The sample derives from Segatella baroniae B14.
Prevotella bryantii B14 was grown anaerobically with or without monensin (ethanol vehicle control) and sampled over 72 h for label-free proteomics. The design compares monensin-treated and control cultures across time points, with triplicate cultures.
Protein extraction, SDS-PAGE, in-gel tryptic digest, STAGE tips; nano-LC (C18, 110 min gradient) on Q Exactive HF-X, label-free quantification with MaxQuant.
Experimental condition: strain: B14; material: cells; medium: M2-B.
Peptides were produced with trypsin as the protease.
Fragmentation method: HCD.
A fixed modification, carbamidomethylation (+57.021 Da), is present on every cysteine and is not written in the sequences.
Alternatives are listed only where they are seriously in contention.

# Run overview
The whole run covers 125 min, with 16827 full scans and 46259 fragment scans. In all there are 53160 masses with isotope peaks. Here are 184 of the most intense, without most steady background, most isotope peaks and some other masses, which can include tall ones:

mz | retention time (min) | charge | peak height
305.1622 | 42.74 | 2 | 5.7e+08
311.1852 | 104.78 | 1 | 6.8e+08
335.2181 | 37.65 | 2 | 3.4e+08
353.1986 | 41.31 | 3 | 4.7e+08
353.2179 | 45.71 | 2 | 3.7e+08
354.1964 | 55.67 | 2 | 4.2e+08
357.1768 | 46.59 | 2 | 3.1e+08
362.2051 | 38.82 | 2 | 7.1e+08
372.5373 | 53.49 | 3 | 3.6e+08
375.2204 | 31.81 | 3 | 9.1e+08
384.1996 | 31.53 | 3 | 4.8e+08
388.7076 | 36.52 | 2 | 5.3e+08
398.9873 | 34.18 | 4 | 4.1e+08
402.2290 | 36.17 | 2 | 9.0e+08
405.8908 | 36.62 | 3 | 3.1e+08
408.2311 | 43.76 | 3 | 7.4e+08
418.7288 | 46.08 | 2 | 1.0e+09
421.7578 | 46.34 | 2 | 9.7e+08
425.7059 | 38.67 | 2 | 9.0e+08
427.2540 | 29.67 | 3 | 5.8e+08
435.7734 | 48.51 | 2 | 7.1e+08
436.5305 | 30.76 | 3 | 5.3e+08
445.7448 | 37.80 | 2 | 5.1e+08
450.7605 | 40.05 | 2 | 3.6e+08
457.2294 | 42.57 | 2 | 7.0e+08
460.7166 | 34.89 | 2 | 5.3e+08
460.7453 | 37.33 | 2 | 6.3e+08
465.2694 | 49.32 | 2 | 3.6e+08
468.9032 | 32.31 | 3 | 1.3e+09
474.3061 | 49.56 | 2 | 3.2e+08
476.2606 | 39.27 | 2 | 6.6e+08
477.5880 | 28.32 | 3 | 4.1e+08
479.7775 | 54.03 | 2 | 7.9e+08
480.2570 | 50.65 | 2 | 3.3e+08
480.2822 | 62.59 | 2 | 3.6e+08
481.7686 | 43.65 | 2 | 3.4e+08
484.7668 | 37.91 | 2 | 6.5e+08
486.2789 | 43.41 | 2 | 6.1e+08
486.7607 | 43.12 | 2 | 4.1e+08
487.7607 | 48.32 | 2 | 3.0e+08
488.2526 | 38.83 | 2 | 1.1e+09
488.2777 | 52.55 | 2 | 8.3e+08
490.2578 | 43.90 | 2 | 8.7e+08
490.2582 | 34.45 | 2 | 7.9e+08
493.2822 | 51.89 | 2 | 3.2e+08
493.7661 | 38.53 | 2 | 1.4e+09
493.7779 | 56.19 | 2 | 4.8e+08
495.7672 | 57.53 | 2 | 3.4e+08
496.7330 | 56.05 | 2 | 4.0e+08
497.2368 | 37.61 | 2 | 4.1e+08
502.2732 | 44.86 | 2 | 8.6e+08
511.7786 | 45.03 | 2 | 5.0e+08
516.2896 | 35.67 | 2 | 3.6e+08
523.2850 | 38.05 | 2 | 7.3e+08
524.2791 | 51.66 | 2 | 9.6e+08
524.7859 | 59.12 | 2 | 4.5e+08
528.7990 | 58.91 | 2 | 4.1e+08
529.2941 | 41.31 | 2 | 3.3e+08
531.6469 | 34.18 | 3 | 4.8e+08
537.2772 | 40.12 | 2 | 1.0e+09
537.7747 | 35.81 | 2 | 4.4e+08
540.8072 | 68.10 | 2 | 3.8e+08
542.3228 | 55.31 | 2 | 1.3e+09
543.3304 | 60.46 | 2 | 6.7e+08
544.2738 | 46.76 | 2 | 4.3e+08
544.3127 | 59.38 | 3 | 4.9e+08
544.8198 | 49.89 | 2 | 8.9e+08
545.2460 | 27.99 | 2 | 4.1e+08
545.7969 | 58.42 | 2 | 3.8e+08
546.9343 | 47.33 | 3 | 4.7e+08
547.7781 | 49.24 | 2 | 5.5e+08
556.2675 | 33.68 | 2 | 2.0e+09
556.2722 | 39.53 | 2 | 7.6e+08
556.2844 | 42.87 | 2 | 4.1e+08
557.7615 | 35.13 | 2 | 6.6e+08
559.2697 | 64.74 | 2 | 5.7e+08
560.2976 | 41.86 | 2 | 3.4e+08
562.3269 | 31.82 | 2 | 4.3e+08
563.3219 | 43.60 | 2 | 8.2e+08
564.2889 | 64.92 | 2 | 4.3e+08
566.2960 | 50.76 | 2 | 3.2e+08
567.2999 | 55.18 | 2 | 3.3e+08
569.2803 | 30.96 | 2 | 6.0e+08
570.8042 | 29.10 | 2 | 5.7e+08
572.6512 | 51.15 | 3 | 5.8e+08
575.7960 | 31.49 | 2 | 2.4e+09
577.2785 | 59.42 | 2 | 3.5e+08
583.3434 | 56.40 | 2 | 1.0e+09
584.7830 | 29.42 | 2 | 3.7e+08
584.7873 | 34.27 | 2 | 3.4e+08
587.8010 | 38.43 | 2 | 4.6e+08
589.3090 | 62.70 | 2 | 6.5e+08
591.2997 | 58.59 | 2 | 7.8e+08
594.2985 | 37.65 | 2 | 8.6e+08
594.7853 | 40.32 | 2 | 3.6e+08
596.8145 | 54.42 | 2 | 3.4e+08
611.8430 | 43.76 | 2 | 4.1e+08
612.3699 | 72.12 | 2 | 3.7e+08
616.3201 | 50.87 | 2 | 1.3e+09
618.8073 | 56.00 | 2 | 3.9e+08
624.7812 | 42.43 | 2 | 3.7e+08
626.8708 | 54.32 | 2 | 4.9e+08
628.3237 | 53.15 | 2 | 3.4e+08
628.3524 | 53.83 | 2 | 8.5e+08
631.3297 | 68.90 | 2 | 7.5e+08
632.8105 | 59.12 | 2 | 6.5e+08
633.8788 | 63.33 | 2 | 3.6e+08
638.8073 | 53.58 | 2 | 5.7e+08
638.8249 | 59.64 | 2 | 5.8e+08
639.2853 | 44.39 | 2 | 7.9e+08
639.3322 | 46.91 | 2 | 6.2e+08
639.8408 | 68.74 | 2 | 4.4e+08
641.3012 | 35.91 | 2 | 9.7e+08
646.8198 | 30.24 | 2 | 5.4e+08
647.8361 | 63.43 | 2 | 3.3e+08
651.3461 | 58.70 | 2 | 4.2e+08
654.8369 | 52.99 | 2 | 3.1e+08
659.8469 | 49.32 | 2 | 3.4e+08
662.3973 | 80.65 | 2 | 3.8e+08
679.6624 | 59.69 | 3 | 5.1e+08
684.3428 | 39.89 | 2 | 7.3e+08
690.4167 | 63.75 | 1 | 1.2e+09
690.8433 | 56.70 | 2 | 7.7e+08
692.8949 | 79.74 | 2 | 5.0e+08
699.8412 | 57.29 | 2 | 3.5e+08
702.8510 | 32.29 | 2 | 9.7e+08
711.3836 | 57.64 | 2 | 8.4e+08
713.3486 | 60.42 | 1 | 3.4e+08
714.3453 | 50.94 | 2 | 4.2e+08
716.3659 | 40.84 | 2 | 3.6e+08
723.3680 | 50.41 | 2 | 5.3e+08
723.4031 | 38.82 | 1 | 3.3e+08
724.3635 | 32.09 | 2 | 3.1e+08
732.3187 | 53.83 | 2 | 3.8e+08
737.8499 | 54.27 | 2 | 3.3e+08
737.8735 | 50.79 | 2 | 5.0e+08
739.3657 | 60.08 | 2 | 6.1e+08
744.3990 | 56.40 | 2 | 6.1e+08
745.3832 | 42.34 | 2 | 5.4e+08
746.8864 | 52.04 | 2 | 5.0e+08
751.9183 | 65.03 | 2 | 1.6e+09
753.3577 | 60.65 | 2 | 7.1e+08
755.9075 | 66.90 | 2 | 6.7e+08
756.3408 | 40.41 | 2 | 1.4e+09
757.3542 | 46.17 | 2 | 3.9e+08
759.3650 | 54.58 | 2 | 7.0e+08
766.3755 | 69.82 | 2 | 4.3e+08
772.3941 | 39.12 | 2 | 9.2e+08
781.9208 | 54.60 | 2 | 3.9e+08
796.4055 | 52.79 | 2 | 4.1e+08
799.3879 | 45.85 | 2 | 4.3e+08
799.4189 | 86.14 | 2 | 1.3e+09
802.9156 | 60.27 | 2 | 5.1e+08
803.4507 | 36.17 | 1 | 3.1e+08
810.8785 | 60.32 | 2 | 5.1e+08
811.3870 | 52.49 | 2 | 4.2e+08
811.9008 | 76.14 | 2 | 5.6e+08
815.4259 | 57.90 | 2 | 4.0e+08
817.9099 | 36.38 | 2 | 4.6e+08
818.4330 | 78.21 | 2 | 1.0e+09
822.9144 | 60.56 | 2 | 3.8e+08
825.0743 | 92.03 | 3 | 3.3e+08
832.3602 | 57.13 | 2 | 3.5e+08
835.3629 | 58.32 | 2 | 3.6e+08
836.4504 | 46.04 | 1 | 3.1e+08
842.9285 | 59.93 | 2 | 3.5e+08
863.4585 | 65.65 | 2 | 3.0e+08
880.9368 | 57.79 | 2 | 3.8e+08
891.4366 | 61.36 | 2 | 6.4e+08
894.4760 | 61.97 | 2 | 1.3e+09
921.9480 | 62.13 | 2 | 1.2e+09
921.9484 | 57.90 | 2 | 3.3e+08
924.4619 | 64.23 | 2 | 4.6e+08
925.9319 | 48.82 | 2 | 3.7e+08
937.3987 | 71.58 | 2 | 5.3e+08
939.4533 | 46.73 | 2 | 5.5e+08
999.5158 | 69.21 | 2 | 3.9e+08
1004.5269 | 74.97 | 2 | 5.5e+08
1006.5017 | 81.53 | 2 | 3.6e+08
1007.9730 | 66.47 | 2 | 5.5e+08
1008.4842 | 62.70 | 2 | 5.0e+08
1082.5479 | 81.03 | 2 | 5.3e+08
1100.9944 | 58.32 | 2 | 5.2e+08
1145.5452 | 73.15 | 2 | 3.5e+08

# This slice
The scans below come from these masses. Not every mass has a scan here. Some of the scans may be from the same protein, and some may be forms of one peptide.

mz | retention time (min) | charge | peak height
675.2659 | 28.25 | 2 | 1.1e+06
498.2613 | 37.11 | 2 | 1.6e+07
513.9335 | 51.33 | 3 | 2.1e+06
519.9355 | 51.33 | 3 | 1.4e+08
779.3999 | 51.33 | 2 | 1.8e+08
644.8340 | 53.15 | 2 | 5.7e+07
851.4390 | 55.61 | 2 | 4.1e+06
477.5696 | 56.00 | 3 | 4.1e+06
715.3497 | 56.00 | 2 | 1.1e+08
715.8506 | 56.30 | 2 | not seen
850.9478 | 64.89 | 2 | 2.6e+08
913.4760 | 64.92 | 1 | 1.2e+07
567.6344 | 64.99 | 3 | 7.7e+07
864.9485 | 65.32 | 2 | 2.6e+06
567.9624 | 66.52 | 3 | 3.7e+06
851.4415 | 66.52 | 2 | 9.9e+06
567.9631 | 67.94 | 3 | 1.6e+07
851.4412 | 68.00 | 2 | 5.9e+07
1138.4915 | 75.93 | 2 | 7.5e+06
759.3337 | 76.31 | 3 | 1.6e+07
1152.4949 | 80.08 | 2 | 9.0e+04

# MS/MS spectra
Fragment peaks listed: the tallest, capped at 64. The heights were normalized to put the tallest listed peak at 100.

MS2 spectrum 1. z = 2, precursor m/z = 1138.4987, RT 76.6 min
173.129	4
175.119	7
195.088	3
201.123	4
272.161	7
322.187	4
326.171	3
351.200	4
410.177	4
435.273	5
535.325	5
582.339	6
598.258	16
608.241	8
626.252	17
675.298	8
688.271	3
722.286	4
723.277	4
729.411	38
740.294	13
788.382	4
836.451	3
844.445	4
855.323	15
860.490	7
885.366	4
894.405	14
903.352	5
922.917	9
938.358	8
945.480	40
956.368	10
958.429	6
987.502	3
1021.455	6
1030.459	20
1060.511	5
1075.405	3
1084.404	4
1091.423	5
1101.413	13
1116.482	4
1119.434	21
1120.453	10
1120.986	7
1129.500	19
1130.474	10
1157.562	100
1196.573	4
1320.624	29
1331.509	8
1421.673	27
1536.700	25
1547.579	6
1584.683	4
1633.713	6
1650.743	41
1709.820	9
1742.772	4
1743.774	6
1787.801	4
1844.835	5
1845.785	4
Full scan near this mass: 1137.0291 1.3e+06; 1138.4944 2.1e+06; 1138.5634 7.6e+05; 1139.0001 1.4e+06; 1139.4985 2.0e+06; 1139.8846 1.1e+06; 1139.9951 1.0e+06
Suggested sequence: TDGSAGHNDTYPDTDFFLFR 99%
Fragment annotation: {"1157.562": "y9", "1650.743": "y13", "945.480": "y7", "729.411": "y5", "1320.624": "y10", "1421.673": "y11", "1536.700": "y12", "1119.434": "b11", "1030.459": "y18²⁺", "1129.500": "precursor-H2O²⁺", "626.252": "b7", "598.258": "a7", "855.323": "b9", "894.405": "y14²⁺", "1101.413": "b11-H2O", "740.294": "b8", "956.368": "b10", "922.917": "y15²⁺", "1331.509": "b13", "938.358": "b10-H2O", "608.241": "b7-H2O", "175.119": "y1", "1547.579": "b15", "1021.455": "y18-H2O²⁺", "958.429": "y16²⁺", "1633.713": "y13-NH3", "582.339": "y4", "1844.835": "y15", "1060.511": "y8", "435.273": "y3", "322.187": "y2", "1787.801": "y14", "722.286": "b8-H2O", "195.088": "int(GH)"}

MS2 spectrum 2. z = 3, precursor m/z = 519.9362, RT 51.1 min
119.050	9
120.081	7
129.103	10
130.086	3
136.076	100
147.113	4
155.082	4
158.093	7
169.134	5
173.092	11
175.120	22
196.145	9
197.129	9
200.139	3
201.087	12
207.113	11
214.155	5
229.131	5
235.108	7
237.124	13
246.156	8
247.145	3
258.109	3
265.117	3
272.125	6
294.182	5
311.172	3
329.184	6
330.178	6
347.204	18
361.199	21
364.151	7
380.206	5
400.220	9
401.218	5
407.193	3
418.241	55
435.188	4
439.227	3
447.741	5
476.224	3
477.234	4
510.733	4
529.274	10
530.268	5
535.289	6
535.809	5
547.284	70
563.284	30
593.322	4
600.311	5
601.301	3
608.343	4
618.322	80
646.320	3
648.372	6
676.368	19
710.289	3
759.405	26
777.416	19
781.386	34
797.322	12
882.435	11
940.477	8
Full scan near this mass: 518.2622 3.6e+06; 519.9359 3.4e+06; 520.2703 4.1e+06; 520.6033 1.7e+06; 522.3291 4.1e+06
Suggested sequence: KAEAYLTYAEATAR 99%
Fragment annotation: {"136.076": "Y immonium", "618.322": "y6", "547.284": "y5", "418.241": "y4", "781.386": "y7", "563.284": "b5", "759.405": "b7-H2O", "175.120": "y1", "777.416": "b7", "676.368": "b6", "347.204": "y3", "237.124": "int(TY-CO)", "201.087": "int(AE)", "882.435": "y8", "207.113": "int(AY-CO)", "173.092": "int(AT)", "529.274": "y5-H2O", "400.220": "b4", "246.156": "y2", "940.477": "b8", "235.108": "int(AY)", "158.093": "y1-NH3", "364.151": "int(EAY)", "272.125": "int(AEA)", "535.289": "a5", "648.372": "a6", "330.178": "y3-NH3", "329.184": "b3", "229.131": "y2-NH3", "600.311": "y6-H2O", "380.206": "b7-H2O²⁺", "401.218": "y4-NH3", "155.082": "int(AT-H2O)", "435.188": "int(AEAY)", "477.234": "int(EAYL)", "311.172": "b3-H2O", "265.117": "int(TY)", "200.139": "b2", "601.301": "y6-NH3"}

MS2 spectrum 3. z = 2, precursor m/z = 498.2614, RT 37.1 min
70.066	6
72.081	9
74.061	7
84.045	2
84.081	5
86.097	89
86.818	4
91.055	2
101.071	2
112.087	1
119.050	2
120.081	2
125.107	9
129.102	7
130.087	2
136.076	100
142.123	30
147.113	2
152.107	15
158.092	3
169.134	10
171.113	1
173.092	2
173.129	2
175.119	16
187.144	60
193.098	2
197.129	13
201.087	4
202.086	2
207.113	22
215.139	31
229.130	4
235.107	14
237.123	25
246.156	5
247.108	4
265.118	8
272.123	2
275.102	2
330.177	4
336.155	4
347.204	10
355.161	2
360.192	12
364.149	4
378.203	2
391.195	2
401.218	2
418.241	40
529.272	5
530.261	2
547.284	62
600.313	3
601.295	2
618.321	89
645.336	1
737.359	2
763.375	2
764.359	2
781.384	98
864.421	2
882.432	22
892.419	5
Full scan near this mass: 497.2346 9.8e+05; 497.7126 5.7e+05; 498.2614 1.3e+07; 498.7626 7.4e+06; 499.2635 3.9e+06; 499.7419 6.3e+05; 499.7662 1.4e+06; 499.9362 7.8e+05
Compared with scan 2, the neutral mass is about 562.28 Da lighter. The peaks in common include that scan's y1, y2, y3, y4, y5, y6, y7 and y8. Shifted by that mass: that scan's b7 to 215.139 (b2 here), b8 to 378.203 (b3 here).
Suggested sequence: LTYAEATAR 99%
Fragment annotation: {"136.076": "Y immonium", "781.384": "y7", "618.321": "y6", "86.097": "L/I immonium", "547.284": "y5", "187.144": "a2", "418.241": "y4", "215.139": "b2", "237.123": "int(TY-CO)", "207.113": "int(YA-CO)", "882.432": "y8", "175.119": "y1", "235.107": "int(YA)", "197.129": "b2-H2O", "360.192": "b3-H2O", "347.204": "y3", "265.118": "int(TY)", "74.061": "T immonium", "529.272": "y5-H2O", "246.156": "y2", "201.087": "int(AE)", "229.130": "y2-NH3", "330.177": "y3-NH3", "247.108": "int(TY-H2O)", "336.155": "int(TYA)", "364.149": "int(YAE)", "158.092": "y1-NH3", "600.313": "y6-H2O", "391.195": "y7²⁺", "173.092": "int(AT)", "272.123": "int(AEA)", "401.218": "y4-NH3", "864.421": "y8-H2O", "764.359": "y7-NH3", "601.295": "y6-NH3", "84.045": "E-H2O immonium", "763.375": "y7-H2O", "530.261": "y5-NH3", "378.203": "b3", "112.087": "R-NH3 immonium"}

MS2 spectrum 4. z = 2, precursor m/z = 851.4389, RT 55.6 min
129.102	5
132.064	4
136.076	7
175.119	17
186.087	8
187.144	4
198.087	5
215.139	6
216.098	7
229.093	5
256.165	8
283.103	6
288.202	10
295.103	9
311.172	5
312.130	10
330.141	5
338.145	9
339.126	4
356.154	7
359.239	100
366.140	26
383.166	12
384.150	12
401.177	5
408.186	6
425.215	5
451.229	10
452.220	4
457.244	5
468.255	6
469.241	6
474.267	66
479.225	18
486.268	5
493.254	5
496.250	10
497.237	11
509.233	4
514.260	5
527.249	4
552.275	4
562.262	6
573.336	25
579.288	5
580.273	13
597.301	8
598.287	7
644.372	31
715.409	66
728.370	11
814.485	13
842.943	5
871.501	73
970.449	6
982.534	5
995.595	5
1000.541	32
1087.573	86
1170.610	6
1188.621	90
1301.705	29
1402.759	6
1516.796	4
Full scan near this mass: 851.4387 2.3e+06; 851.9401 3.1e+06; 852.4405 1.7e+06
Suggested sequence: ANGGTLTSEGVAAVN[Deamidated]ALR 98%
Fragment annotation: {"359.239": "y3", "1188.621": "y12", "1087.573": "y11", "871.501": "y9", "715.409": "y7", "474.267": "y4", "1000.541": "y10", "644.372": "y6", "1301.705": "y13", "573.336": "y5", "175.119": "y1", "814.485": "y8", "384.150": "b5-NH3", "383.166": "b5-H2O", "497.237": "b6-NH3", "496.250": "b6-H2O", "288.202": "y2", "597.301": "b7-H2O", "186.087": "b2", "598.287": "b7-NH3", "216.098": "int(GGT)", "1170.610": "y12-H2O", "1402.759": "y14", "283.103": "b4-NH3", "970.449": "b11-NH3", "215.139": "int(TL)", "401.177": "b5", "457.244": "y4-NH3", "982.534": "y10-H2O", "330.141": "int(NGGT)", "514.260": "b6", "229.093": "int(NGG)", "486.268": "a6", "198.087": "int(GGT-H2O)", "187.144": "int(TL-CO)", "1516.796": "y16"}

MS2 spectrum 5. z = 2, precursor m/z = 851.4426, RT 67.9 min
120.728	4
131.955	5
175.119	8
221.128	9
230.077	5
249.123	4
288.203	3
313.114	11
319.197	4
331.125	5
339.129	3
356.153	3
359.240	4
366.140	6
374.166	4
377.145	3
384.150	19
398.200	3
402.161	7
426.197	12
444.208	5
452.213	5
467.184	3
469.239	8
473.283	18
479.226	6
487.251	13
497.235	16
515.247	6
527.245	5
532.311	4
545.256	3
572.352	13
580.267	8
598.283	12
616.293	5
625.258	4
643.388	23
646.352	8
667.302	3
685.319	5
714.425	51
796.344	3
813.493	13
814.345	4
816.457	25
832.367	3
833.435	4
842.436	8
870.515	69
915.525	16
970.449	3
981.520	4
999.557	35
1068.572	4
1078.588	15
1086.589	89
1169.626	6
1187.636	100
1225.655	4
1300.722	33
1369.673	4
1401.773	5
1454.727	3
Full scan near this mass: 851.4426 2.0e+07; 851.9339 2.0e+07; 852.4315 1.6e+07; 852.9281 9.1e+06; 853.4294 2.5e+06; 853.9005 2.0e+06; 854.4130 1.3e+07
Same precursor as scan 4, but 12 min later. A modification may sit on another residue here, which would move the fragments between the two sites. The peaks in common include scan 4's y1, y2 and y3.
Suggested sequence: AN[Deamidated]GGTLTSEGVAAVNALR 98%
Fragment annotation: {"1187.636": "y12", "1086.589": "y11", "870.515": "y9", "714.425": "y7", "999.557": "y10", "1300.722": "y13", "643.388": "y6", "384.150": "b5-H2O", "473.283": "y4", "497.235": "b6-H2O", "572.352": "y5", "813.493": "y8", "487.251": "a6", "598.283": "b7-H2O", "842.436": "precursor-H2O²⁺", "175.119": "y1", "402.161": "b5", "515.247": "b6", "1169.626": "y12-H2O", "230.077": "int(N[Deamidated]GG)", "1401.773": "y14", "616.293": "b7", "685.319": "b8-H2O", "331.125": "int(N[Deamidated]GGT)", "374.166": "a5", "359.240": "y3", "1068.572": "y11-H2O", "288.203": "y2", "970.449": "b11-H2O", "832.367": "b9"}

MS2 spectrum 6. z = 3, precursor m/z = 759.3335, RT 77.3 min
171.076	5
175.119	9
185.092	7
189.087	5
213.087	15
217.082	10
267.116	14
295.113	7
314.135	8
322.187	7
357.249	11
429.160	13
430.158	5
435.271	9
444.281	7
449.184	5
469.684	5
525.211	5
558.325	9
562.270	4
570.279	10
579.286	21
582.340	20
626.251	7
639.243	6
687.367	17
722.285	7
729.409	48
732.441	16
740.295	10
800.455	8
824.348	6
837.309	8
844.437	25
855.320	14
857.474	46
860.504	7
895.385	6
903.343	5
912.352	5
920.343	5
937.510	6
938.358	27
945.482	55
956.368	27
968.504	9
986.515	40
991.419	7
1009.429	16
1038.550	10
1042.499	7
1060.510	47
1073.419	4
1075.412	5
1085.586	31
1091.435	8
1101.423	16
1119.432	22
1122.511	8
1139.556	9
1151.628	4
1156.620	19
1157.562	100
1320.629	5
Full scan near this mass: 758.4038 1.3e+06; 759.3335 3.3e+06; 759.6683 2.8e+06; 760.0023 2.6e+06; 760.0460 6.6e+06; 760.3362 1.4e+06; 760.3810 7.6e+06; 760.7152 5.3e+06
Same neutral mass as scan 1, at another charge. Recurring here: that scan's y2, y3, y4, y5, y7, y8, y9 and y10.
Suggested sequence: TDGSAGHNDTYPDTDFFLFR 99%
Fragment annotation: {"1157.562": "y9", "945.482": "y7", "729.409": "y5", "1060.510": "y8", "938.358": "b10-H2O", "956.368": "b10", "844.437": "y6", "1119.432": "b11", "579.286": "y9²⁺", "582.340": "y4", "1101.423": "b11-H2O", "213.087": "int(PD)", "855.320": "b9", "429.160": "int(PDTD)", "217.082": "b2", "570.279": "y9-H2O²⁺", "740.295": "b8", "435.271": "y3", "1139.556": "y9-H2O", "175.119": "y1", "1091.435": "a11", "837.309": "b9-H2O", "314.135": "int(PDT)", "722.285": "b8-H2O", "626.251": "b7", "185.092": "int(PD-CO)", "322.187": "y2", "1042.499": "y8-H2O", "912.352": "b17-H2O²⁺", "1320.629": "y10", "469.684": "b10-H2O²⁺", "189.087": "a2"}
Another precursor seems to contribute: MYATIEDANLAVEGIENSPIK, charge 3, m/z 760.05; its peaks: b2 295.113, y3 357.249, y4 444.281, y5 558.325, y6 687.367, y7 800.455, b7 824.348, y8 857.474, b8 895.385, y9 986.515, b9 1009.429, y10 1085.586, b10 1122.511, y11 1156.620

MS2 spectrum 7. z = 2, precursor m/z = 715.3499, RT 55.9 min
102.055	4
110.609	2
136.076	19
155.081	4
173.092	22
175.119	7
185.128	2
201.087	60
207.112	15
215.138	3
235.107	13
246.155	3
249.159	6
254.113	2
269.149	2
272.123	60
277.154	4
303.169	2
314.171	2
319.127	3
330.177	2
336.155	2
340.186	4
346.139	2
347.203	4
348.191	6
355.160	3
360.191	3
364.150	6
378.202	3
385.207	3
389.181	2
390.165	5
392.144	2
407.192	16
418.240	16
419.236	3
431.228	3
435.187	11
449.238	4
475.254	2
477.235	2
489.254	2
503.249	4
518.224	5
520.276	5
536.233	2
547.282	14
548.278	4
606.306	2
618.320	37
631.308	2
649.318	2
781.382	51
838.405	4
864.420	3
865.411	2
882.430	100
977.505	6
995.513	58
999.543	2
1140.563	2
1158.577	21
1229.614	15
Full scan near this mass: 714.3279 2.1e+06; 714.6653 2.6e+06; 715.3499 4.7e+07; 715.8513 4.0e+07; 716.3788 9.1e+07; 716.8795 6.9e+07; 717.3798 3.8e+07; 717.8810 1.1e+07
Compared with scan 2, this peptide measures about 128.10 Da lighter. Shared peaks include that scan's y1, y2, y3, y4, y5, y6, y7 and y8. Moved by the same mass: scan 2's b3 to 201.087 (b2 here), b4 to 272.123 (b3 here), b5 to 435.187 (b4 here), b7 to 649.318 (b6 here).
Suggested sequence: AEAYLTYAEATAR 99%
Fragment annotation: {"882.430": "y8", "272.123": "b3", "201.087": "b2", "995.513": "y9", "781.382": "y7", "618.320": "y6", "173.092": "a2", "1158.577": "y10", "136.076": "Y immonium", "418.240": "y4", "407.192": "a4", "1229.614": "y11", "207.112": "int(AY-CO)", "547.282": "y5", "235.107": "int(AY)", "435.187": "b4", "175.119": "y1", "364.150": "int(EAY)", "249.159": "int(YL-CO)", "977.505": "y9-H2O", "348.191": "int(AYL)", "102.055": "E immonium", "347.203": "y3", "277.154": "int(YL)", "449.238": "int(AYLT)", "360.191": "int(YLT-H2O)", "864.420": "y8-H2O", "246.155": "y2", "378.202": "int(YLT)", "215.138": "int(LT)", "631.308": "b6-H2O", "346.139": "int(EAY-H2O)", "489.254": "y9-H2O²⁺", "865.411": "b8-H2O", "477.235": "int(EAYL)", "606.306": "y11-H2O²⁺", "649.318": "b6", "336.155": "int(TYA)", "1140.563": "y10-H2O", "330.177": "y3-NH3", "254.113": "b3-H2O"}

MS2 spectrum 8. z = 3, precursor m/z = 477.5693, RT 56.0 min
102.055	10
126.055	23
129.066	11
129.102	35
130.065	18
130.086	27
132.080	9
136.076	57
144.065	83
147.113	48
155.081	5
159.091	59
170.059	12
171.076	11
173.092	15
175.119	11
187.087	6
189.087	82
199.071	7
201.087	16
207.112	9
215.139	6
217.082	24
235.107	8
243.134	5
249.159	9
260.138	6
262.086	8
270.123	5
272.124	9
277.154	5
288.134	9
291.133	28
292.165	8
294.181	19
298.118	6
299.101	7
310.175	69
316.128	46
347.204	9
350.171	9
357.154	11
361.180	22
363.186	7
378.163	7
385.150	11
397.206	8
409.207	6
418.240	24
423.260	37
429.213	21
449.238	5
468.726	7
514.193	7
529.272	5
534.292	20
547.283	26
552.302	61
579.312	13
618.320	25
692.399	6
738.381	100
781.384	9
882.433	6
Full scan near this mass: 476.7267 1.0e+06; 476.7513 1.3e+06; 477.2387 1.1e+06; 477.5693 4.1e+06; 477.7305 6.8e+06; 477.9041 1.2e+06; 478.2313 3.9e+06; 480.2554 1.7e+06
Suggested sequence: AEAYLTYAEATAR as its M+1 isotope 99%
Fragment annotation: {"136.076": "Y immonium", "547.283": "y5", "618.320": "y6", "418.240": "y4", "201.087": "b2", "173.092": "a2", "175.119": "y1", "102.055": "E immonium", "347.204": "y3", "272.124": "b3", "781.384": "y7", "882.433": "y8", "529.272": "y5-H2O"}

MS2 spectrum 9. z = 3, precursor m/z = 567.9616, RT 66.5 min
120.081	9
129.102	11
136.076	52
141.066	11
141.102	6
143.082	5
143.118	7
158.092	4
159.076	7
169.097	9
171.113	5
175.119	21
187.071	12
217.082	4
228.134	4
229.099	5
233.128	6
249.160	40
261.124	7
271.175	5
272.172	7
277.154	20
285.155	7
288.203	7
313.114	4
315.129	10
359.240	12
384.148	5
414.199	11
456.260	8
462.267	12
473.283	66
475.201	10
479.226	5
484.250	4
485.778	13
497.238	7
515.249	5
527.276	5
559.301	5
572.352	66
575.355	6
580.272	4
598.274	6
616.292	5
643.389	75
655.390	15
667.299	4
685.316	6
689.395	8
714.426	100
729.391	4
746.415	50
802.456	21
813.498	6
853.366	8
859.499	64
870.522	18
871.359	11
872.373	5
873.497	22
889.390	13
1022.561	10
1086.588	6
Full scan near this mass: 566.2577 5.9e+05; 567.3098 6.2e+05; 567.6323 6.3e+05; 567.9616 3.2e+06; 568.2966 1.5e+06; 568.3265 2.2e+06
Same neutral mass as scan 4, at another charge, but 11 min later. A modification may sit on another residue here, which would move the fragments between the two sites. Shared peaks include that scan's y1, y2 and y3.
Suggested sequence: AN[Deamidated]GGTLTSEGVAAVNALR 98%
Fragment annotation: {"714.426": "y7", "643.389": "y6", "473.283": "y4", "572.352": "y5", "175.119": "y1", "870.522": "y9", "889.390": "b10", "187.071": "b2", "359.240": "y3", "456.260": "y4-NH3", "285.155": "int(AVN)", "288.203": "y2", "159.076": "a2", "143.118": "int(VA-CO)", "497.238": "b6-H2O", "1086.588": "y11", "813.498": "y8", "685.316": "b8-H2O", "384.148": "b5-H2O", "171.113": "int(VA)", "271.175": "y2-NH3", "515.249": "b6", "616.292": "b7", "143.082": "int(AA)", "228.134": "int(GVA)", "217.082": "int(SE)", "158.092": "y1-NH3"}

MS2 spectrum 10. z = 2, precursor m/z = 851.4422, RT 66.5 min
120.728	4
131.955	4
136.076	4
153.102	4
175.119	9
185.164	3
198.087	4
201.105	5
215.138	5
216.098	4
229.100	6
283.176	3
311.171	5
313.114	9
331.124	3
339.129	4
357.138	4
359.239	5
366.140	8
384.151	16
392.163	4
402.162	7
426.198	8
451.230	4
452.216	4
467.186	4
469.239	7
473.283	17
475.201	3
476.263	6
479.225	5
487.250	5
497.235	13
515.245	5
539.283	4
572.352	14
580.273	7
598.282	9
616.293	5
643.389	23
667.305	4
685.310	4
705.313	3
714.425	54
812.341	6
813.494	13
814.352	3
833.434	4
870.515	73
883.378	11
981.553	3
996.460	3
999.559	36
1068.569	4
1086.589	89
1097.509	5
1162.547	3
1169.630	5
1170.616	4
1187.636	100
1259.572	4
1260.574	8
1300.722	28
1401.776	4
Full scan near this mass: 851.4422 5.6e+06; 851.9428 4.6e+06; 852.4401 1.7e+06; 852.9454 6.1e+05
Same precursor as scan 5. Shared peaks include that scan's y7, y8, y9, y10, y11, y12, y13 and y14.
Suggested sequence: AN[Deamidated]GGTLTSEGVAAVNALR 98%
Fragment annotation: {"1187.636": "y12", "1086.589": "y11", "870.515": "y9", "714.425": "y7", "999.559": "y10", "1300.722": "y13", "643.389": "y6", "473.283": "y4", "384.151": "b5-H2O", "572.352": "y5", "497.235": "b6-H2O", "813.494": "y8", "175.119": "y1", "598.282": "b7-H2O", "402.162": "b5", "515.245": "b6", "1169.630": "y12-H2O", "487.250": "a6", "215.138": "int(TL)", "359.239": "y3", "616.293": "b7", "216.098": "a3", "1401.776": "y14", "1068.569": "y11-H2O", "1170.616": "y12-NH3", "685.310": "b8-H2O", "331.124": "int(N[Deamidated]GGT)", "814.352": "b9-H2O", "981.553": "y10-H2O"}

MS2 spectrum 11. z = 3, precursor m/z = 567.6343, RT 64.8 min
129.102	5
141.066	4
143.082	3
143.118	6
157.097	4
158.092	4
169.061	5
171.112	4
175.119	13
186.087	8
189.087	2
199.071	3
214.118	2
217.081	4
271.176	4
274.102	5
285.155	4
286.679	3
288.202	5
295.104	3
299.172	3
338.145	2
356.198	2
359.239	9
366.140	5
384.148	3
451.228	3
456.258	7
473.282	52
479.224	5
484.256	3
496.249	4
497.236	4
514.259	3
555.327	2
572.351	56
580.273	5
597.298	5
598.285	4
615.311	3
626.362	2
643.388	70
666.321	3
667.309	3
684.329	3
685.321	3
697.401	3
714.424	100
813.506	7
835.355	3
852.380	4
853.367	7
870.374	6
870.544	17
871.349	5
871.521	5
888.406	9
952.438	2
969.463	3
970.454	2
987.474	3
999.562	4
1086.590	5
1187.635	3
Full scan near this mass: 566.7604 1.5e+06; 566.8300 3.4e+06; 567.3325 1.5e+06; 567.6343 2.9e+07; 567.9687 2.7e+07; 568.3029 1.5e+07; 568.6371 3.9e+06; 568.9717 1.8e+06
Against scan 9, the neutral mass is about 0.98 Da lighter. Recurring here: scan 9's y1, y2, y3, y4, y5, y6, y7 and y11. Moved by the same mass: that scan's b2 to 186.087, b6 to 514.259, b7 to 615.311, b10 to 888.406.
Suggested sequence: ANGGTLTSEGVAAVNALR 99%
Fragment annotation: {"714.424": "y7", "643.388": "y6", "572.351": "y5", "473.282": "y4", "175.119": "y1", "888.406": "b10", "359.239": "y3", "186.087": "b2", "456.258": "y4-NH3", "143.118": "int(VA-CO)", "288.202": "y2", "129.102": "int(GV-CO)", "1086.590": "y11", "597.298": "b7-H2O", "169.061": "b2-NH3", "274.102": "int(SEG)", "271.176": "y2-NH3", "496.249": "b6-H2O", "999.562": "y10", "497.236": "b6-NH3", "157.097": "int(GV)", "285.155": "int(AVN)", "598.285": "b7-NH3", "158.092": "a2", "171.112": "int(VA)", "217.081": "int(SE)", "143.082": "int(AA)", "685.321": "b8-NH3", "684.329": "b8-H2O", "199.071": "int(SE-H2O)", "384.148": "b5-NH3", "299.172": "int(NAL)", "697.401": "y7-NH3", "969.463": "b11-H2O", "615.311": "b7", "1187.635": "y12", "514.259": "b6", "987.474": "b11", "286.679": "y5²⁺", "555.327": "y5-NH3", "189.087": "int(TS)", "626.362": "y6-NH3", "214.118": "int(VN)", "970.454": "b11-NH3"}

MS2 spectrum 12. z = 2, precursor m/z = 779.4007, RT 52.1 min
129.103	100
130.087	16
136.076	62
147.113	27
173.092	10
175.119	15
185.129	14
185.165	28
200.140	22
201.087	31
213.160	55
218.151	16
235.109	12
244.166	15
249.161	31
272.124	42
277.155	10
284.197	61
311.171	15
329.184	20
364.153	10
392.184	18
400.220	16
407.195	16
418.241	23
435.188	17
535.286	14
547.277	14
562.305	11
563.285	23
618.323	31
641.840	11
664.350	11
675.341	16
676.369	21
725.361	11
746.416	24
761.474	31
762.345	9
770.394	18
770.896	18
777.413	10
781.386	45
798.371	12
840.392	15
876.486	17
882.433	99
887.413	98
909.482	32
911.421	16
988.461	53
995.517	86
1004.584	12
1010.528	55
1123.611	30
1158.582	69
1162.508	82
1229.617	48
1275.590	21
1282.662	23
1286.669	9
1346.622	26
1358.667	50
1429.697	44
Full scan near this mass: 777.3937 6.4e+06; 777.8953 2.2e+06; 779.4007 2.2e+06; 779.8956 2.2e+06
The same neutral mass as scan 2, at another charge. The peaks in common include scan 2's b5, b6, b7, y1, y4, y6, y7 and y8.
Suggested sequence: KAEAYLTYAEATAR 99%
Fragment annotation: {"882.433": "y8", "995.517": "y9", "1158.582": "y10", "136.076": "Y immonium", "1358.667": "y12", "1229.617": "y11", "781.386": "y7", "1429.697": "y13", "272.124": "int(AEA)", "618.323": "y6", "418.241": "y4", "563.285": "b5", "200.140": "b2", "676.369": "b6", "329.184": "b3", "770.896": "precursor-H2O²⁺ isotope", "770.394": "precursor-H2O²⁺", "435.188": "int(AEAY)", "400.220": "b4", "175.119": "y1", "311.171": "b3-H2O", "535.286": "a5", "364.153": "int(EAY)", "777.413": "b7"}

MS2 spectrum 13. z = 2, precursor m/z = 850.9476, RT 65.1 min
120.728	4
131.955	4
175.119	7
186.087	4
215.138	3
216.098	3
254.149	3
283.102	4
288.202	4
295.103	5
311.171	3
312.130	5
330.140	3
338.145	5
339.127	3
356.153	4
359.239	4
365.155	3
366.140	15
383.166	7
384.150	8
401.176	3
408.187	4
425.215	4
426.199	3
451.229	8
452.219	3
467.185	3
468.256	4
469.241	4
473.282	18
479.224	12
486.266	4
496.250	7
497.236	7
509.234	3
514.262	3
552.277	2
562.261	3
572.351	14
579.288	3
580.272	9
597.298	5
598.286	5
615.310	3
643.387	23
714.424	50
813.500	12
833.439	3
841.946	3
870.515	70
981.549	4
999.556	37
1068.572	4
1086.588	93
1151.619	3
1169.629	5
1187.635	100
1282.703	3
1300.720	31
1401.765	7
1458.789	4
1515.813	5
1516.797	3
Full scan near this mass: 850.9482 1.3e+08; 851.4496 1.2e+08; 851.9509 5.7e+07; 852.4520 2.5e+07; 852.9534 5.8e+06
The same neutral mass as scan 11, in a different charge state and at about the same time. Recurring here: that scan's y3, y4, y5, y6, y7, y10, y11 and y12.
Suggested sequence: ANGGTLTSEGVAAVNALR 99%
Fragment annotation: {"1187.635": "y12", "1086.588": "y11", "870.515": "y9", "714.424": "y7", "999.556": "y10", "1300.720": "y13", "643.387": "y6", "473.282": "y4", "572.351": "y5", "813.500": "y8", "384.150": "b5-NH3", "383.166": "b5-H2O", "1401.765": "y14", "497.236": "b6-NH3", "175.119": "y1", "496.250": "b6-H2O", "1169.629": "y12-H2O", "1515.813": "y16", "598.286": "b7-NH3", "597.298": "b7-H2O", "359.239": "y3", "186.087": "b2", "1068.572": "y11-H2O", "288.202": "y2", "1458.789": "y15", "283.102": "b4-NH3", "981.549": "y10-H2O", "486.266": "a6", "401.176": "b5", "615.310": "b7", "215.138": "int(TL)", "216.098": "int(GGT)", "841.946": "precursor-H2O²⁺", "330.140": "int(NGGT)", "514.262": "b6", "1282.703": "y13-H2O"}

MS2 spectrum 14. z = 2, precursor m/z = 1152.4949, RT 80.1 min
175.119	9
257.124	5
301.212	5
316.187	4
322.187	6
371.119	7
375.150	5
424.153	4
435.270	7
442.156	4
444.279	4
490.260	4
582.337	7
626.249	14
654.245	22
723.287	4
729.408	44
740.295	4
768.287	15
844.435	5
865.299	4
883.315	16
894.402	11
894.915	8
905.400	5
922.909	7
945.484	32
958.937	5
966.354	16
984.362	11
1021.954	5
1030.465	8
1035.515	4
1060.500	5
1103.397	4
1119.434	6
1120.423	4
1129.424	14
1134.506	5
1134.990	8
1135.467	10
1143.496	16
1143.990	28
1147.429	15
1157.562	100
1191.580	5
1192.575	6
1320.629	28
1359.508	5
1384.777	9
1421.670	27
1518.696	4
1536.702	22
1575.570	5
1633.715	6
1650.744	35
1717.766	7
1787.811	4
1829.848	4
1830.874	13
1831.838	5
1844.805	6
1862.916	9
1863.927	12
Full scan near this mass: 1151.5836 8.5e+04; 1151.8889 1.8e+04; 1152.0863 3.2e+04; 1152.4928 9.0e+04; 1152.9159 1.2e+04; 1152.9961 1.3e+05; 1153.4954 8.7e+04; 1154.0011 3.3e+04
Suggested sequence: T[Formyl]DGSAGHNDTYPDTDFFLFR 45% / [Formyl]-TDGSAGHNDTYPDTDFFLFR 30% / TDGS[Formyl]AGHNDTYPDTDFFLFR 10% / none of these 15%
Same sequence; the site is what is uncertain.
Fragment annotation for the leading candidate: {"1157.562": "y9", "729.408": "y5", "1650.744": "y13", "945.484": "y7", "1143.990": "precursor-NH3²⁺", "1320.629": "y10", "1421.670": "y11", "654.245": "b7", "1536.702": "y12", "966.354": "b10-H2O", "883.315": "b9", "1143.496": "precursor-H2O²⁺", "1147.429": "b11", "768.287": "b8", "1129.424": "b11-H2O", "626.249": "a7", "984.362": "b10", "894.402": "y14²⁺", "175.119": "y1", "1030.465": "y18²⁺", "582.337": "y4", "371.119": "b4-H2O", "922.909": "y15²⁺", "435.270": "y3", "1633.715": "y13-NH3", "1119.434": "a11", "322.187": "y2", "1844.805": "y15", "1060.500": "y8", "1575.570": "b15", "1359.508": "b13", "1021.954": "y18-NH3²⁺", "844.435": "y6", "1518.696": "y12-H2O", "442.156": "b5-H2O", "1787.811": "y14", "740.295": "a8", "865.299": "b9-H2O"}

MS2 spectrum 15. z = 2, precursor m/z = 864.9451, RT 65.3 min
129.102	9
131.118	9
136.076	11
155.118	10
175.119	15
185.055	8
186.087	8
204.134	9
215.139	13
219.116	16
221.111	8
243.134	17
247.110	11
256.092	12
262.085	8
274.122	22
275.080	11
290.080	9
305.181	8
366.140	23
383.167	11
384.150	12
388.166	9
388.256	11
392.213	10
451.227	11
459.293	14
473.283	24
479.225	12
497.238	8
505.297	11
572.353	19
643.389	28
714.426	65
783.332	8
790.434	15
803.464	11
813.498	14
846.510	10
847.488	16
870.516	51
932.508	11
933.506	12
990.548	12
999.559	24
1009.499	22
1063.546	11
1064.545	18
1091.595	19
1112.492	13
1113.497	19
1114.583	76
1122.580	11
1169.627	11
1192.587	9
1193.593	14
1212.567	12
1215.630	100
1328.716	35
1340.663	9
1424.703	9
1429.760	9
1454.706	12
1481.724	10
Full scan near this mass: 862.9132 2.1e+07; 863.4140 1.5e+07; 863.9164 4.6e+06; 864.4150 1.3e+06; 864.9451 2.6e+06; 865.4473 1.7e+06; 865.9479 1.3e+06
Against scan 11, this peptide measures about 27.99 Da heavier. The peaks in common include that scan's b2, y1, y4, y5, y6, y7 and y10. Moved by the same mass: scan 11's y11 to 1114.583, y12 to 1215.630.
Suggested sequence: ANGGTLTS[Formyl]EGVAAVNALR 90%
Fragment annotation: {"1215.630": "y12", "1114.583": "y11", "714.426": "y7", "870.516": "y9", "1328.716": "y13", "643.389": "y6", "473.283": "y4", "999.559": "y10", "572.353": "y5", "175.119": "y1", "813.498": "y8", "215.139": "int(TL)", "384.150": "b5-NH3", "383.167": "b5-H2O", "1429.760": "y14", "186.087": "b2", "497.238": "b6-NH3"}

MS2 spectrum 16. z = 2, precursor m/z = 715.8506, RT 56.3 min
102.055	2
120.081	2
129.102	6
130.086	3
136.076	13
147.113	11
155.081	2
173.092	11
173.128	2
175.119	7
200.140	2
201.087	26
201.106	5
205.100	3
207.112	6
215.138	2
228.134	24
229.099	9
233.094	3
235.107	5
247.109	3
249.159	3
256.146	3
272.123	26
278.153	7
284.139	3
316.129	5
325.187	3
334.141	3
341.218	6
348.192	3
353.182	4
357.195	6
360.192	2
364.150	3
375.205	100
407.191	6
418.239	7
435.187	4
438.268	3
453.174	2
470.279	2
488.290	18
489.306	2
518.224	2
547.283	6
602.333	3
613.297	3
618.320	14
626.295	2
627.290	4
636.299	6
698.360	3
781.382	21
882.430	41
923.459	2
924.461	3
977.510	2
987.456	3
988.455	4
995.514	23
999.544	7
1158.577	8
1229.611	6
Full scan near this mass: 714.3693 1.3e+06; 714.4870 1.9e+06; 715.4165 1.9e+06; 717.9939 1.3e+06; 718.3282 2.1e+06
Suggested sequence: AEAYLTYAEATAR as its M+1 isotope 99%
Fragment annotation: {"882.430": "y8", "201.087": "b2", "272.123": "b3", "995.514": "y9", "781.382": "y7", "618.320": "y6", "136.076": "Y immonium", "173.092": "a2", "1158.577": "y10", "175.119": "y1", "418.239": "y4", "407.191": "a4", "207.112": "int(AY-CO)", "1229.611": "y11", "547.283": "y5", "235.107": "int(AY)", "435.187": "b4", "364.150": "int(EAY)", "348.192": "int(AYL)", "977.510": "y9-H2O", "215.138": "int(LT)", "102.055": "E immonium"}

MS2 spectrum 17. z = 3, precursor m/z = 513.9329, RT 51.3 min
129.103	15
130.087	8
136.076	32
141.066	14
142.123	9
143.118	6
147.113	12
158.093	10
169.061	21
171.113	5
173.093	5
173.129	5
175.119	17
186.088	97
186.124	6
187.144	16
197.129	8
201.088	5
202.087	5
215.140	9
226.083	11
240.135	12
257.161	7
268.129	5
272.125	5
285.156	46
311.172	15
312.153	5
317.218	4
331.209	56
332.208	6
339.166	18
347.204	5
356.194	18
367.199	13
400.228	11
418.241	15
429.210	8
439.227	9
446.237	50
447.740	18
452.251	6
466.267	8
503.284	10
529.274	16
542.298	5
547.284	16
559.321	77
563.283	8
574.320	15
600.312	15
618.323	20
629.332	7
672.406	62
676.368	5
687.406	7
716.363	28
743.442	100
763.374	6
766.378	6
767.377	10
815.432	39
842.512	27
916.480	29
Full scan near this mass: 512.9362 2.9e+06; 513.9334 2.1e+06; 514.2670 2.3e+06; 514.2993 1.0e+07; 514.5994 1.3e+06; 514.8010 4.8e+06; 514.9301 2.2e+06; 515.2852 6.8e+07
Relative to scan 2, this peptide measures about 18.01 Da lighter. The peaks in common include that scan's b5, b6, y1, y3, y4, y5 and y6.
Suggested sequence: KAEAYLT[Dehydrated]YAEATAR 65% / KAEAYLTYAE[Dehydrated]ATAR 10% / none of these 25%
Same sequence; the site is what is uncertain.
Fragment annotation for the leading candidate: {"136.076": "Y immonium", "618.323": "y6", "175.119": "y1", "547.284": "y5", "529.274": "y5-H2O", "311.172": "b3-H2O", "600.312": "y6-H2O", "418.241": "y4", "400.228": "y4-H2O", "158.093": "y1-NH3", "563.283": "b5", "763.374": "y7-H2O", "676.368": "b6", "347.204": "y3", "312.153": "b3-NH3"}

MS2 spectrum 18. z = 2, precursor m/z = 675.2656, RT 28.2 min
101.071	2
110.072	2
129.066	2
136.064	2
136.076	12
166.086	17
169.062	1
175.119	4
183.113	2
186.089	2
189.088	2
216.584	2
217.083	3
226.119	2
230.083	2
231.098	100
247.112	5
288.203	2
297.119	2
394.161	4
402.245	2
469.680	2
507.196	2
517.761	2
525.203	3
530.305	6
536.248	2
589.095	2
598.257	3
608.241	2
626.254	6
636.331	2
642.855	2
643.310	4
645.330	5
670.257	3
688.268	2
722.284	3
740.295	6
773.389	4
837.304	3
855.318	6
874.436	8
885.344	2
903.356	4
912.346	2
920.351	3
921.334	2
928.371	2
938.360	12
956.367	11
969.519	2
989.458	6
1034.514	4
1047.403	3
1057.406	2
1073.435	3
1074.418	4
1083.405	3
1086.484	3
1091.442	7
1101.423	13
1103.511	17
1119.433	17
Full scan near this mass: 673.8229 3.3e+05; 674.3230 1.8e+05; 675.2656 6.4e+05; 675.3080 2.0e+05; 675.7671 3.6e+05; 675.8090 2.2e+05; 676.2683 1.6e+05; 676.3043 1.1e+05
Against scan 6, this peptide measures about 926.46 Da lighter. Shared peaks include scan 6's b2, b7, b8, b9, b10 and b11. Moved by the same mass: scan 6's y9 to 231.098 (y2 here), y10 to 394.161 (y3 here).
Suggested sequence: TDGSAGHNDTYPD 99%
Fragment annotation: {"231.098": "y2", "1119.433": "b11", "1101.423": "b11-H2O", "938.360": "b10-H2O", "136.076": "Y immonium", "956.367": "b10", "1091.442": "a11", "855.318": "b9", "626.254": "b7", "740.295": "b8", "394.161": "y3", "598.257": "a7", "217.083": "b2", "722.284": "b8-H2O", "837.304": "b9-H2O", "101.071": "int(AG-CO)", "189.088": "a2", "608.241": "b7-H2O", "129.066": "int(AG)", "110.072": "H immonium", "928.371": "a10", "469.680": "b10-H2O²⁺"}

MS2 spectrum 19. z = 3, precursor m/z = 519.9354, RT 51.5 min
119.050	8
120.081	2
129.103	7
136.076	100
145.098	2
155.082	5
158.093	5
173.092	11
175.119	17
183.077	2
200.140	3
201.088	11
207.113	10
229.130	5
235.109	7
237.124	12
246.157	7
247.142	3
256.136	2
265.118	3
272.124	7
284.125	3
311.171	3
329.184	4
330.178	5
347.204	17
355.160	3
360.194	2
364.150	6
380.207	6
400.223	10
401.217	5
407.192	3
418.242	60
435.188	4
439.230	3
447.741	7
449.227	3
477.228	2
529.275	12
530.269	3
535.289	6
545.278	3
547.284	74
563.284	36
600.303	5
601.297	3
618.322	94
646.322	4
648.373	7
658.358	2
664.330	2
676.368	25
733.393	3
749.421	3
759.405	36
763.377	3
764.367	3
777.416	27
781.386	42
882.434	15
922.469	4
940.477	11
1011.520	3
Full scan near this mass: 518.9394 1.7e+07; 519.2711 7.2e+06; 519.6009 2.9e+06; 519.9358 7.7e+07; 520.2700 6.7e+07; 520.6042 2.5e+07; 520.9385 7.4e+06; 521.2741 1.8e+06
Same precursor as scan 2 and at about the same time. The peaks in common include that scan's y1, y2, y3, y4, y5, y6, y7 and y8.
Suggested sequence: KAEAYLTYAEATAR 99%
Fragment annotation: {"136.076": "Y immonium", "618.322": "y6", "547.284": "y5", "418.242": "y4", "781.386": "y7", "563.284": "b5", "759.405": "b7-H2O", "777.416": "b7", "676.368": "b6", "175.119": "y1", "347.204": "y3", "882.434": "y8", "529.275": "y5-H2O", "237.124": "int(TY-CO)", "173.092": "int(AT)", "201.088": "int(AE)", "940.477": "b8", "207.113": "int(AY-CO)", "400.223": "b4", "235.109": "int(AY)", "246.157": "y2", "272.124": "int(AEA)", "648.373": "a6", "535.289": "a5", "364.150": "int(EAY)", "380.207": "b7-H2O²⁺", "330.178": "y3-NH3", "229.130": "y2-NH3", "158.093": "y1-NH3", "401.217": "y4-NH3", "155.082": "int(AT-H2O)", "922.469": "b8-H2O", "435.188": "int(AEAY)", "329.184": "b3", "749.421": "a7", "311.171": "b3-H2O", "1011.520": "b9", "601.297": "y6-NH3", "545.278": "b5-H2O", "763.377": "y7-H2O", "200.140": "b2", "265.118": "int(TY)", "183.077": "int(AE-H2O)", "658.358": "b6-H2O", "145.098": "int(AT-CO)"}

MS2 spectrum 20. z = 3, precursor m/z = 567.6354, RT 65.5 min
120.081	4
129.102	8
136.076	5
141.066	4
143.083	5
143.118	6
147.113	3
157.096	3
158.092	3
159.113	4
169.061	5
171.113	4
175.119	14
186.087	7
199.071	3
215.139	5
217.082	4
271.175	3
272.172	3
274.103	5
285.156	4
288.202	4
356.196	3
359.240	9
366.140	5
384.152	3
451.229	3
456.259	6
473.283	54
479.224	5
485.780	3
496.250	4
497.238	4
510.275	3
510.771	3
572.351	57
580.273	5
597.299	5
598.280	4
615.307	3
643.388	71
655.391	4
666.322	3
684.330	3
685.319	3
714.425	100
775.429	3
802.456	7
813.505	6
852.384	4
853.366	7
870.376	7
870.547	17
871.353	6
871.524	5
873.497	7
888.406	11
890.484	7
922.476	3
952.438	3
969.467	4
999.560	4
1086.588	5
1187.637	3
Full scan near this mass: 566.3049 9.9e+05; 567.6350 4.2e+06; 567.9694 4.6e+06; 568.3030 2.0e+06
The same precursor as scan 11. Recurring here: that scan's y3, y4, y5, y6, y7, y10, y11 and y12.
Suggested sequence: ANGGTLTSEGVAAVNALR 99%
Fragment annotation: {"714.425": "y7", "643.388": "y6", "572.351": "y5", "473.283": "y4", "175.119": "y1", "888.406": "b10", "359.240": "y3", "129.102": "int(GV-CO)", "186.087": "b2", "143.118": "int(VA-CO)", "456.259": "y4-NH3", "169.061": "b2-NH3", "1086.588": "y11", "597.299": "b7-H2O", "274.103": "int(SEG)", "215.139": "int(TL)", "143.083": "int(AA)", "288.202": "y2", "598.280": "b7-NH3", "496.250": "b6-H2O", "497.238": "b6-NH3", "171.113": "int(VA)", "217.082": "int(SE)", "285.156": "int(AVN)", "969.467": "b11-H2O", "999.560": "y10", "158.092": "a2", "685.319": "b8-NH3", "271.175": "y2-NH3", "684.330": "b8-H2O", "384.152": "b5-NH3", "1187.637": "y12", "199.071": "int(SE-H2O)", "157.096": "int(GV)", "356.196": "int(AAVN)", "615.307": "b7"}

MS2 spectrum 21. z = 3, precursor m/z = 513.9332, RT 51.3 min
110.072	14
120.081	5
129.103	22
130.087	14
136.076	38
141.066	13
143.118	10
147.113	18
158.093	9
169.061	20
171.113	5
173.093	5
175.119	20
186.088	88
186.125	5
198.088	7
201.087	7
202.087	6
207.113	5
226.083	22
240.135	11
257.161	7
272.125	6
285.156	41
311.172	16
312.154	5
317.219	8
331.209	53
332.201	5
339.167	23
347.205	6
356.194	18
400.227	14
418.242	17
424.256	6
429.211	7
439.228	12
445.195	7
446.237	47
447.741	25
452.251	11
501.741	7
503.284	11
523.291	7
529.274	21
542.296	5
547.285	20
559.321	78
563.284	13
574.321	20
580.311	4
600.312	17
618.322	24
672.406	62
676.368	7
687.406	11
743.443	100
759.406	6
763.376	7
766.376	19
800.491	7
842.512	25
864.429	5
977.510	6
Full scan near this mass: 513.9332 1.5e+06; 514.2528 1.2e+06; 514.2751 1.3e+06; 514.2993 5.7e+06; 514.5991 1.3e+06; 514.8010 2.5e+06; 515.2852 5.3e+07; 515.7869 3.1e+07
Relative to scan 19, this peptide measures about 18.01 Da lighter. Recurring here: that scan's b5, b6, y1, y3, y4, y5 and y6. Moved by the same mass: scan 19's b7 to 759.406, y8 to 864.429.
Suggested sequence: KAEAYLT[Dehydrated]YAEATAR 70% / KAEAYLTYAE[Dehydrated]ATAR 5% / none of these 25%
Same sequence; the site is what is uncertain.
Fragment annotation for the leading candidate: {"136.076": "Y immonium", "618.322": "y6", "529.274": "y5-H2O", "175.119": "y1", "547.285": "y5", "600.312": "y6-H2O", "418.242": "y4", "311.172": "b3-H2O", "400.227": "y4-H2O", "563.284": "b5", "158.093": "y1-NH3", "763.376": "y7-H2O", "676.368": "b6", "759.406": "b7", "347.205": "y3", "977.510": "y9", "272.125": "int(AEA)", "312.154": "b3-NH3", "864.429": "y8"}

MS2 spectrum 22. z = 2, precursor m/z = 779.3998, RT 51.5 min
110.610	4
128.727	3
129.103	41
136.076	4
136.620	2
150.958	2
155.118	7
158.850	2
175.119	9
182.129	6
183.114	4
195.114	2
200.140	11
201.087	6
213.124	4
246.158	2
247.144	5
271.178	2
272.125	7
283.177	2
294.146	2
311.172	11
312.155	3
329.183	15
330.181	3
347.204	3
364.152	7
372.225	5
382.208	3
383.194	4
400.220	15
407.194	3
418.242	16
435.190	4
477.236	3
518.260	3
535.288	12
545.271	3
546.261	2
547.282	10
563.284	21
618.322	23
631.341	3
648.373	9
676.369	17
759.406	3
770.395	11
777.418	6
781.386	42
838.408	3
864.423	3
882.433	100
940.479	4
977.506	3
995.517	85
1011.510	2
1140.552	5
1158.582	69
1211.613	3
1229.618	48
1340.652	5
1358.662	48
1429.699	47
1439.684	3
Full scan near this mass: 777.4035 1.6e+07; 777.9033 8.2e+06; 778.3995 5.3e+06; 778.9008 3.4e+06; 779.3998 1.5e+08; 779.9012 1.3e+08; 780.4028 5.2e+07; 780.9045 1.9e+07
The same neutral mass as scan 19, at another charge and at about the same time. Shared peaks include scan 19's y1, y2, y3, y4, y5, y6, y7 and y8.
Suggested sequence: KAEAYLTYAEATAR 99%
Fragment annotation: {"882.433": "y8", "995.517": "y9", "1158.582": "y10", "1358.662": "y12", "1229.618": "y11", "1429.699": "y13", "781.386": "y7", "618.322": "y6", "563.284": "b5", "676.369": "b6", "418.242": "y4", "400.220": "b4", "329.183": "b3", "535.288": "a5", "770.395": "precursor-H2O²⁺", "200.140": "b2", "311.172": "b3-H2O", "547.282": "y5", "648.373": "a6", "175.119": "y1", "364.152": "int(EAY)", "272.125": "int(AEA)", "777.418": "b7", "201.087": "int(AE)", "182.129": "b2-H2O", "1340.652": "y12-H2O", "1140.552": "b10", "372.225": "a4", "183.114": "b2-NH3", "940.479": "b8", "136.076": "Y immonium", "435.190": "int(AEAY)", "383.194": "b4-NH3", "312.155": "b3-NH3", "545.271": "b5-H2O", "347.204": "y3", "977.506": "y9-H2O", "382.208": "b4-H2O", "759.406": "b7-H2O", "477.236": "int(EAYL)", "330.181": "y3-NH3", "864.423": "y8-H2O", "1011.510": "b9", "246.158": "y2", "546.261": "b5-NH3"}

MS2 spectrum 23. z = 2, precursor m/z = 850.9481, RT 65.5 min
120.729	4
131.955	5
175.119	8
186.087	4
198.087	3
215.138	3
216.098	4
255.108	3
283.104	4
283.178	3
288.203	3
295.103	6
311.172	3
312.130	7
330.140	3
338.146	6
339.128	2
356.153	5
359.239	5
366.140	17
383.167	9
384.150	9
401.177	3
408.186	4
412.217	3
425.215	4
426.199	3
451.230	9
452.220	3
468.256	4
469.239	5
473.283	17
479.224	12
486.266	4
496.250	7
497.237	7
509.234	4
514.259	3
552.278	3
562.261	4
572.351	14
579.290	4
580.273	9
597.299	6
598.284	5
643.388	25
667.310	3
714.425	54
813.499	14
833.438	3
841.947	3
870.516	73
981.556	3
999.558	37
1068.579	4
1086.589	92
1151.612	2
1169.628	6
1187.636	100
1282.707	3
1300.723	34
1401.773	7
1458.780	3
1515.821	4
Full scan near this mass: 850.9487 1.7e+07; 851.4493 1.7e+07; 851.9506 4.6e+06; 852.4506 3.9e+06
Same neutral mass as scan 11, in a different charge state. Shared peaks include that scan's y3, y4, y5, y6, y7, y10, y11 and y12.
Suggested sequence: ANGGTLTSEGVAAVNALR 99%
Fragment annotation: {"1187.636": "y12", "1086.589": "y11", "870.516": "y9", "714.425": "y7", "999.558": "y10", "1300.723": "y13", "643.388": "y6", "473.283": "y4", "813.499": "y8", "572.351": "y5", "383.167": "b5-H2O", "384.150": "b5-NH3", "175.119": "y1", "496.250": "b6-H2O", "497.237": "b6-NH3", "1401.773": "y14", "1169.628": "y12-H2O", "597.299": "b7-H2O", "598.284": "b7-NH3", "359.239": "y3", "1068.579": "y11-H2O", "186.087": "b2", "283.104": "b4-NH3", "1515.821": "y16", "216.098": "int(GGT)", "486.266": "a6", "1458.780": "y15", "514.259": "b6", "288.203": "y2", "401.177": "b5", "841.947": "precursor-H2O²⁺", "330.140": "int(NGGT)", "981.556": "y10-H2O", "215.138": "int(TL)", "198.087": "int(GGT-H2O)", "1282.707": "y13-H2O"}

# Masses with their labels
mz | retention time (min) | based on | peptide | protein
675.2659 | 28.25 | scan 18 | TDGSAGHNDTYPD | Outer membrane protein (D8DXY2)
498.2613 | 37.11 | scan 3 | LTYAEATAR | Outer membrane protein (D8DXY2)
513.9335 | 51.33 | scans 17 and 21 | KAEAYLT[Dehydrated]YAEATAR (uncertain) | Outer membrane protein (D8DXY2), if the peptide is right
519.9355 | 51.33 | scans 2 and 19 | KAEAYLTYAEATAR | Outer membrane protein (D8DXY2)
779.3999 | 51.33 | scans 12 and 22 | KAEAYLTYAEATAR | Outer membrane protein (D8DXY2)
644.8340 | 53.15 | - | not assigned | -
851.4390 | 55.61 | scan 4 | ANGGTLTSEGVAAVN[Deamidated]ALR | Outer membrane protein (D8DXY2)
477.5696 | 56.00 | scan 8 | AEAYLTYAEATAR as its M+1 isotope | Outer membrane protein (D8DXY2)
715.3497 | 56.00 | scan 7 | AEAYLTYAEATAR | Outer membrane protein (D8DXY2)
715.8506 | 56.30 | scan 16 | AEAYLTYAEATAR as its M+1 isotope | Outer membrane protein (D8DXY2)
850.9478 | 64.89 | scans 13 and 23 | ANGGTLTSEGVAAVNALR | Outer membrane protein (D8DXY2)
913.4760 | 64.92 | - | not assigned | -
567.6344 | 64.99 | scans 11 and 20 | ANGGTLTSEGVAAVNALR | Outer membrane protein (D8DXY2)
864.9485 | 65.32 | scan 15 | ANGGTLTS[Formyl]EGVAAVNALR | Outer membrane protein (D8DXY2)
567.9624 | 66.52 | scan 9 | AN[Deamidated]GGTLTSEGVAAVNALR | Outer membrane protein (D8DXY2)
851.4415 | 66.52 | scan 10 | AN[Deamidated]GGTLTSEGVAAVNALR | Outer membrane protein (D8DXY2)
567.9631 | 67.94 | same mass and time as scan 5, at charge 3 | AN[Deamidated]GGTLTSEGVAAVNALR | Outer membrane protein (D8DXY2)
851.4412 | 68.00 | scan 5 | AN[Deamidated]GGTLTSEGVAAVNALR | Outer membrane protein (D8DXY2)
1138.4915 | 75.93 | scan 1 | TDGSAGHNDTYPDTDFFLFR | Outer membrane protein (D8DXY2)
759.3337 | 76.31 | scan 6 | TDGSAGHNDTYPDTDFFLFR | Outer membrane protein (D8DXY2)
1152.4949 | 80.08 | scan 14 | T[Formyl]DGSAGHNDTYPDTDFFLFR (site uncertain) | Outer membrane protein (D8DXY2)

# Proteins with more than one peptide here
- Scans 1, 2, 3, 4, 5, 6, 7, 8, 9, 10, 11, 12, 13, 14, 15, 16, 18, 19, 20, 22 and 23: 6 peptides of Outer membrane protein (PBR_0331, D8DXY2, Segatella baroniae). These scans cover residues 402-453 of its 537 residues. Scans 17 and 21 may belong here too.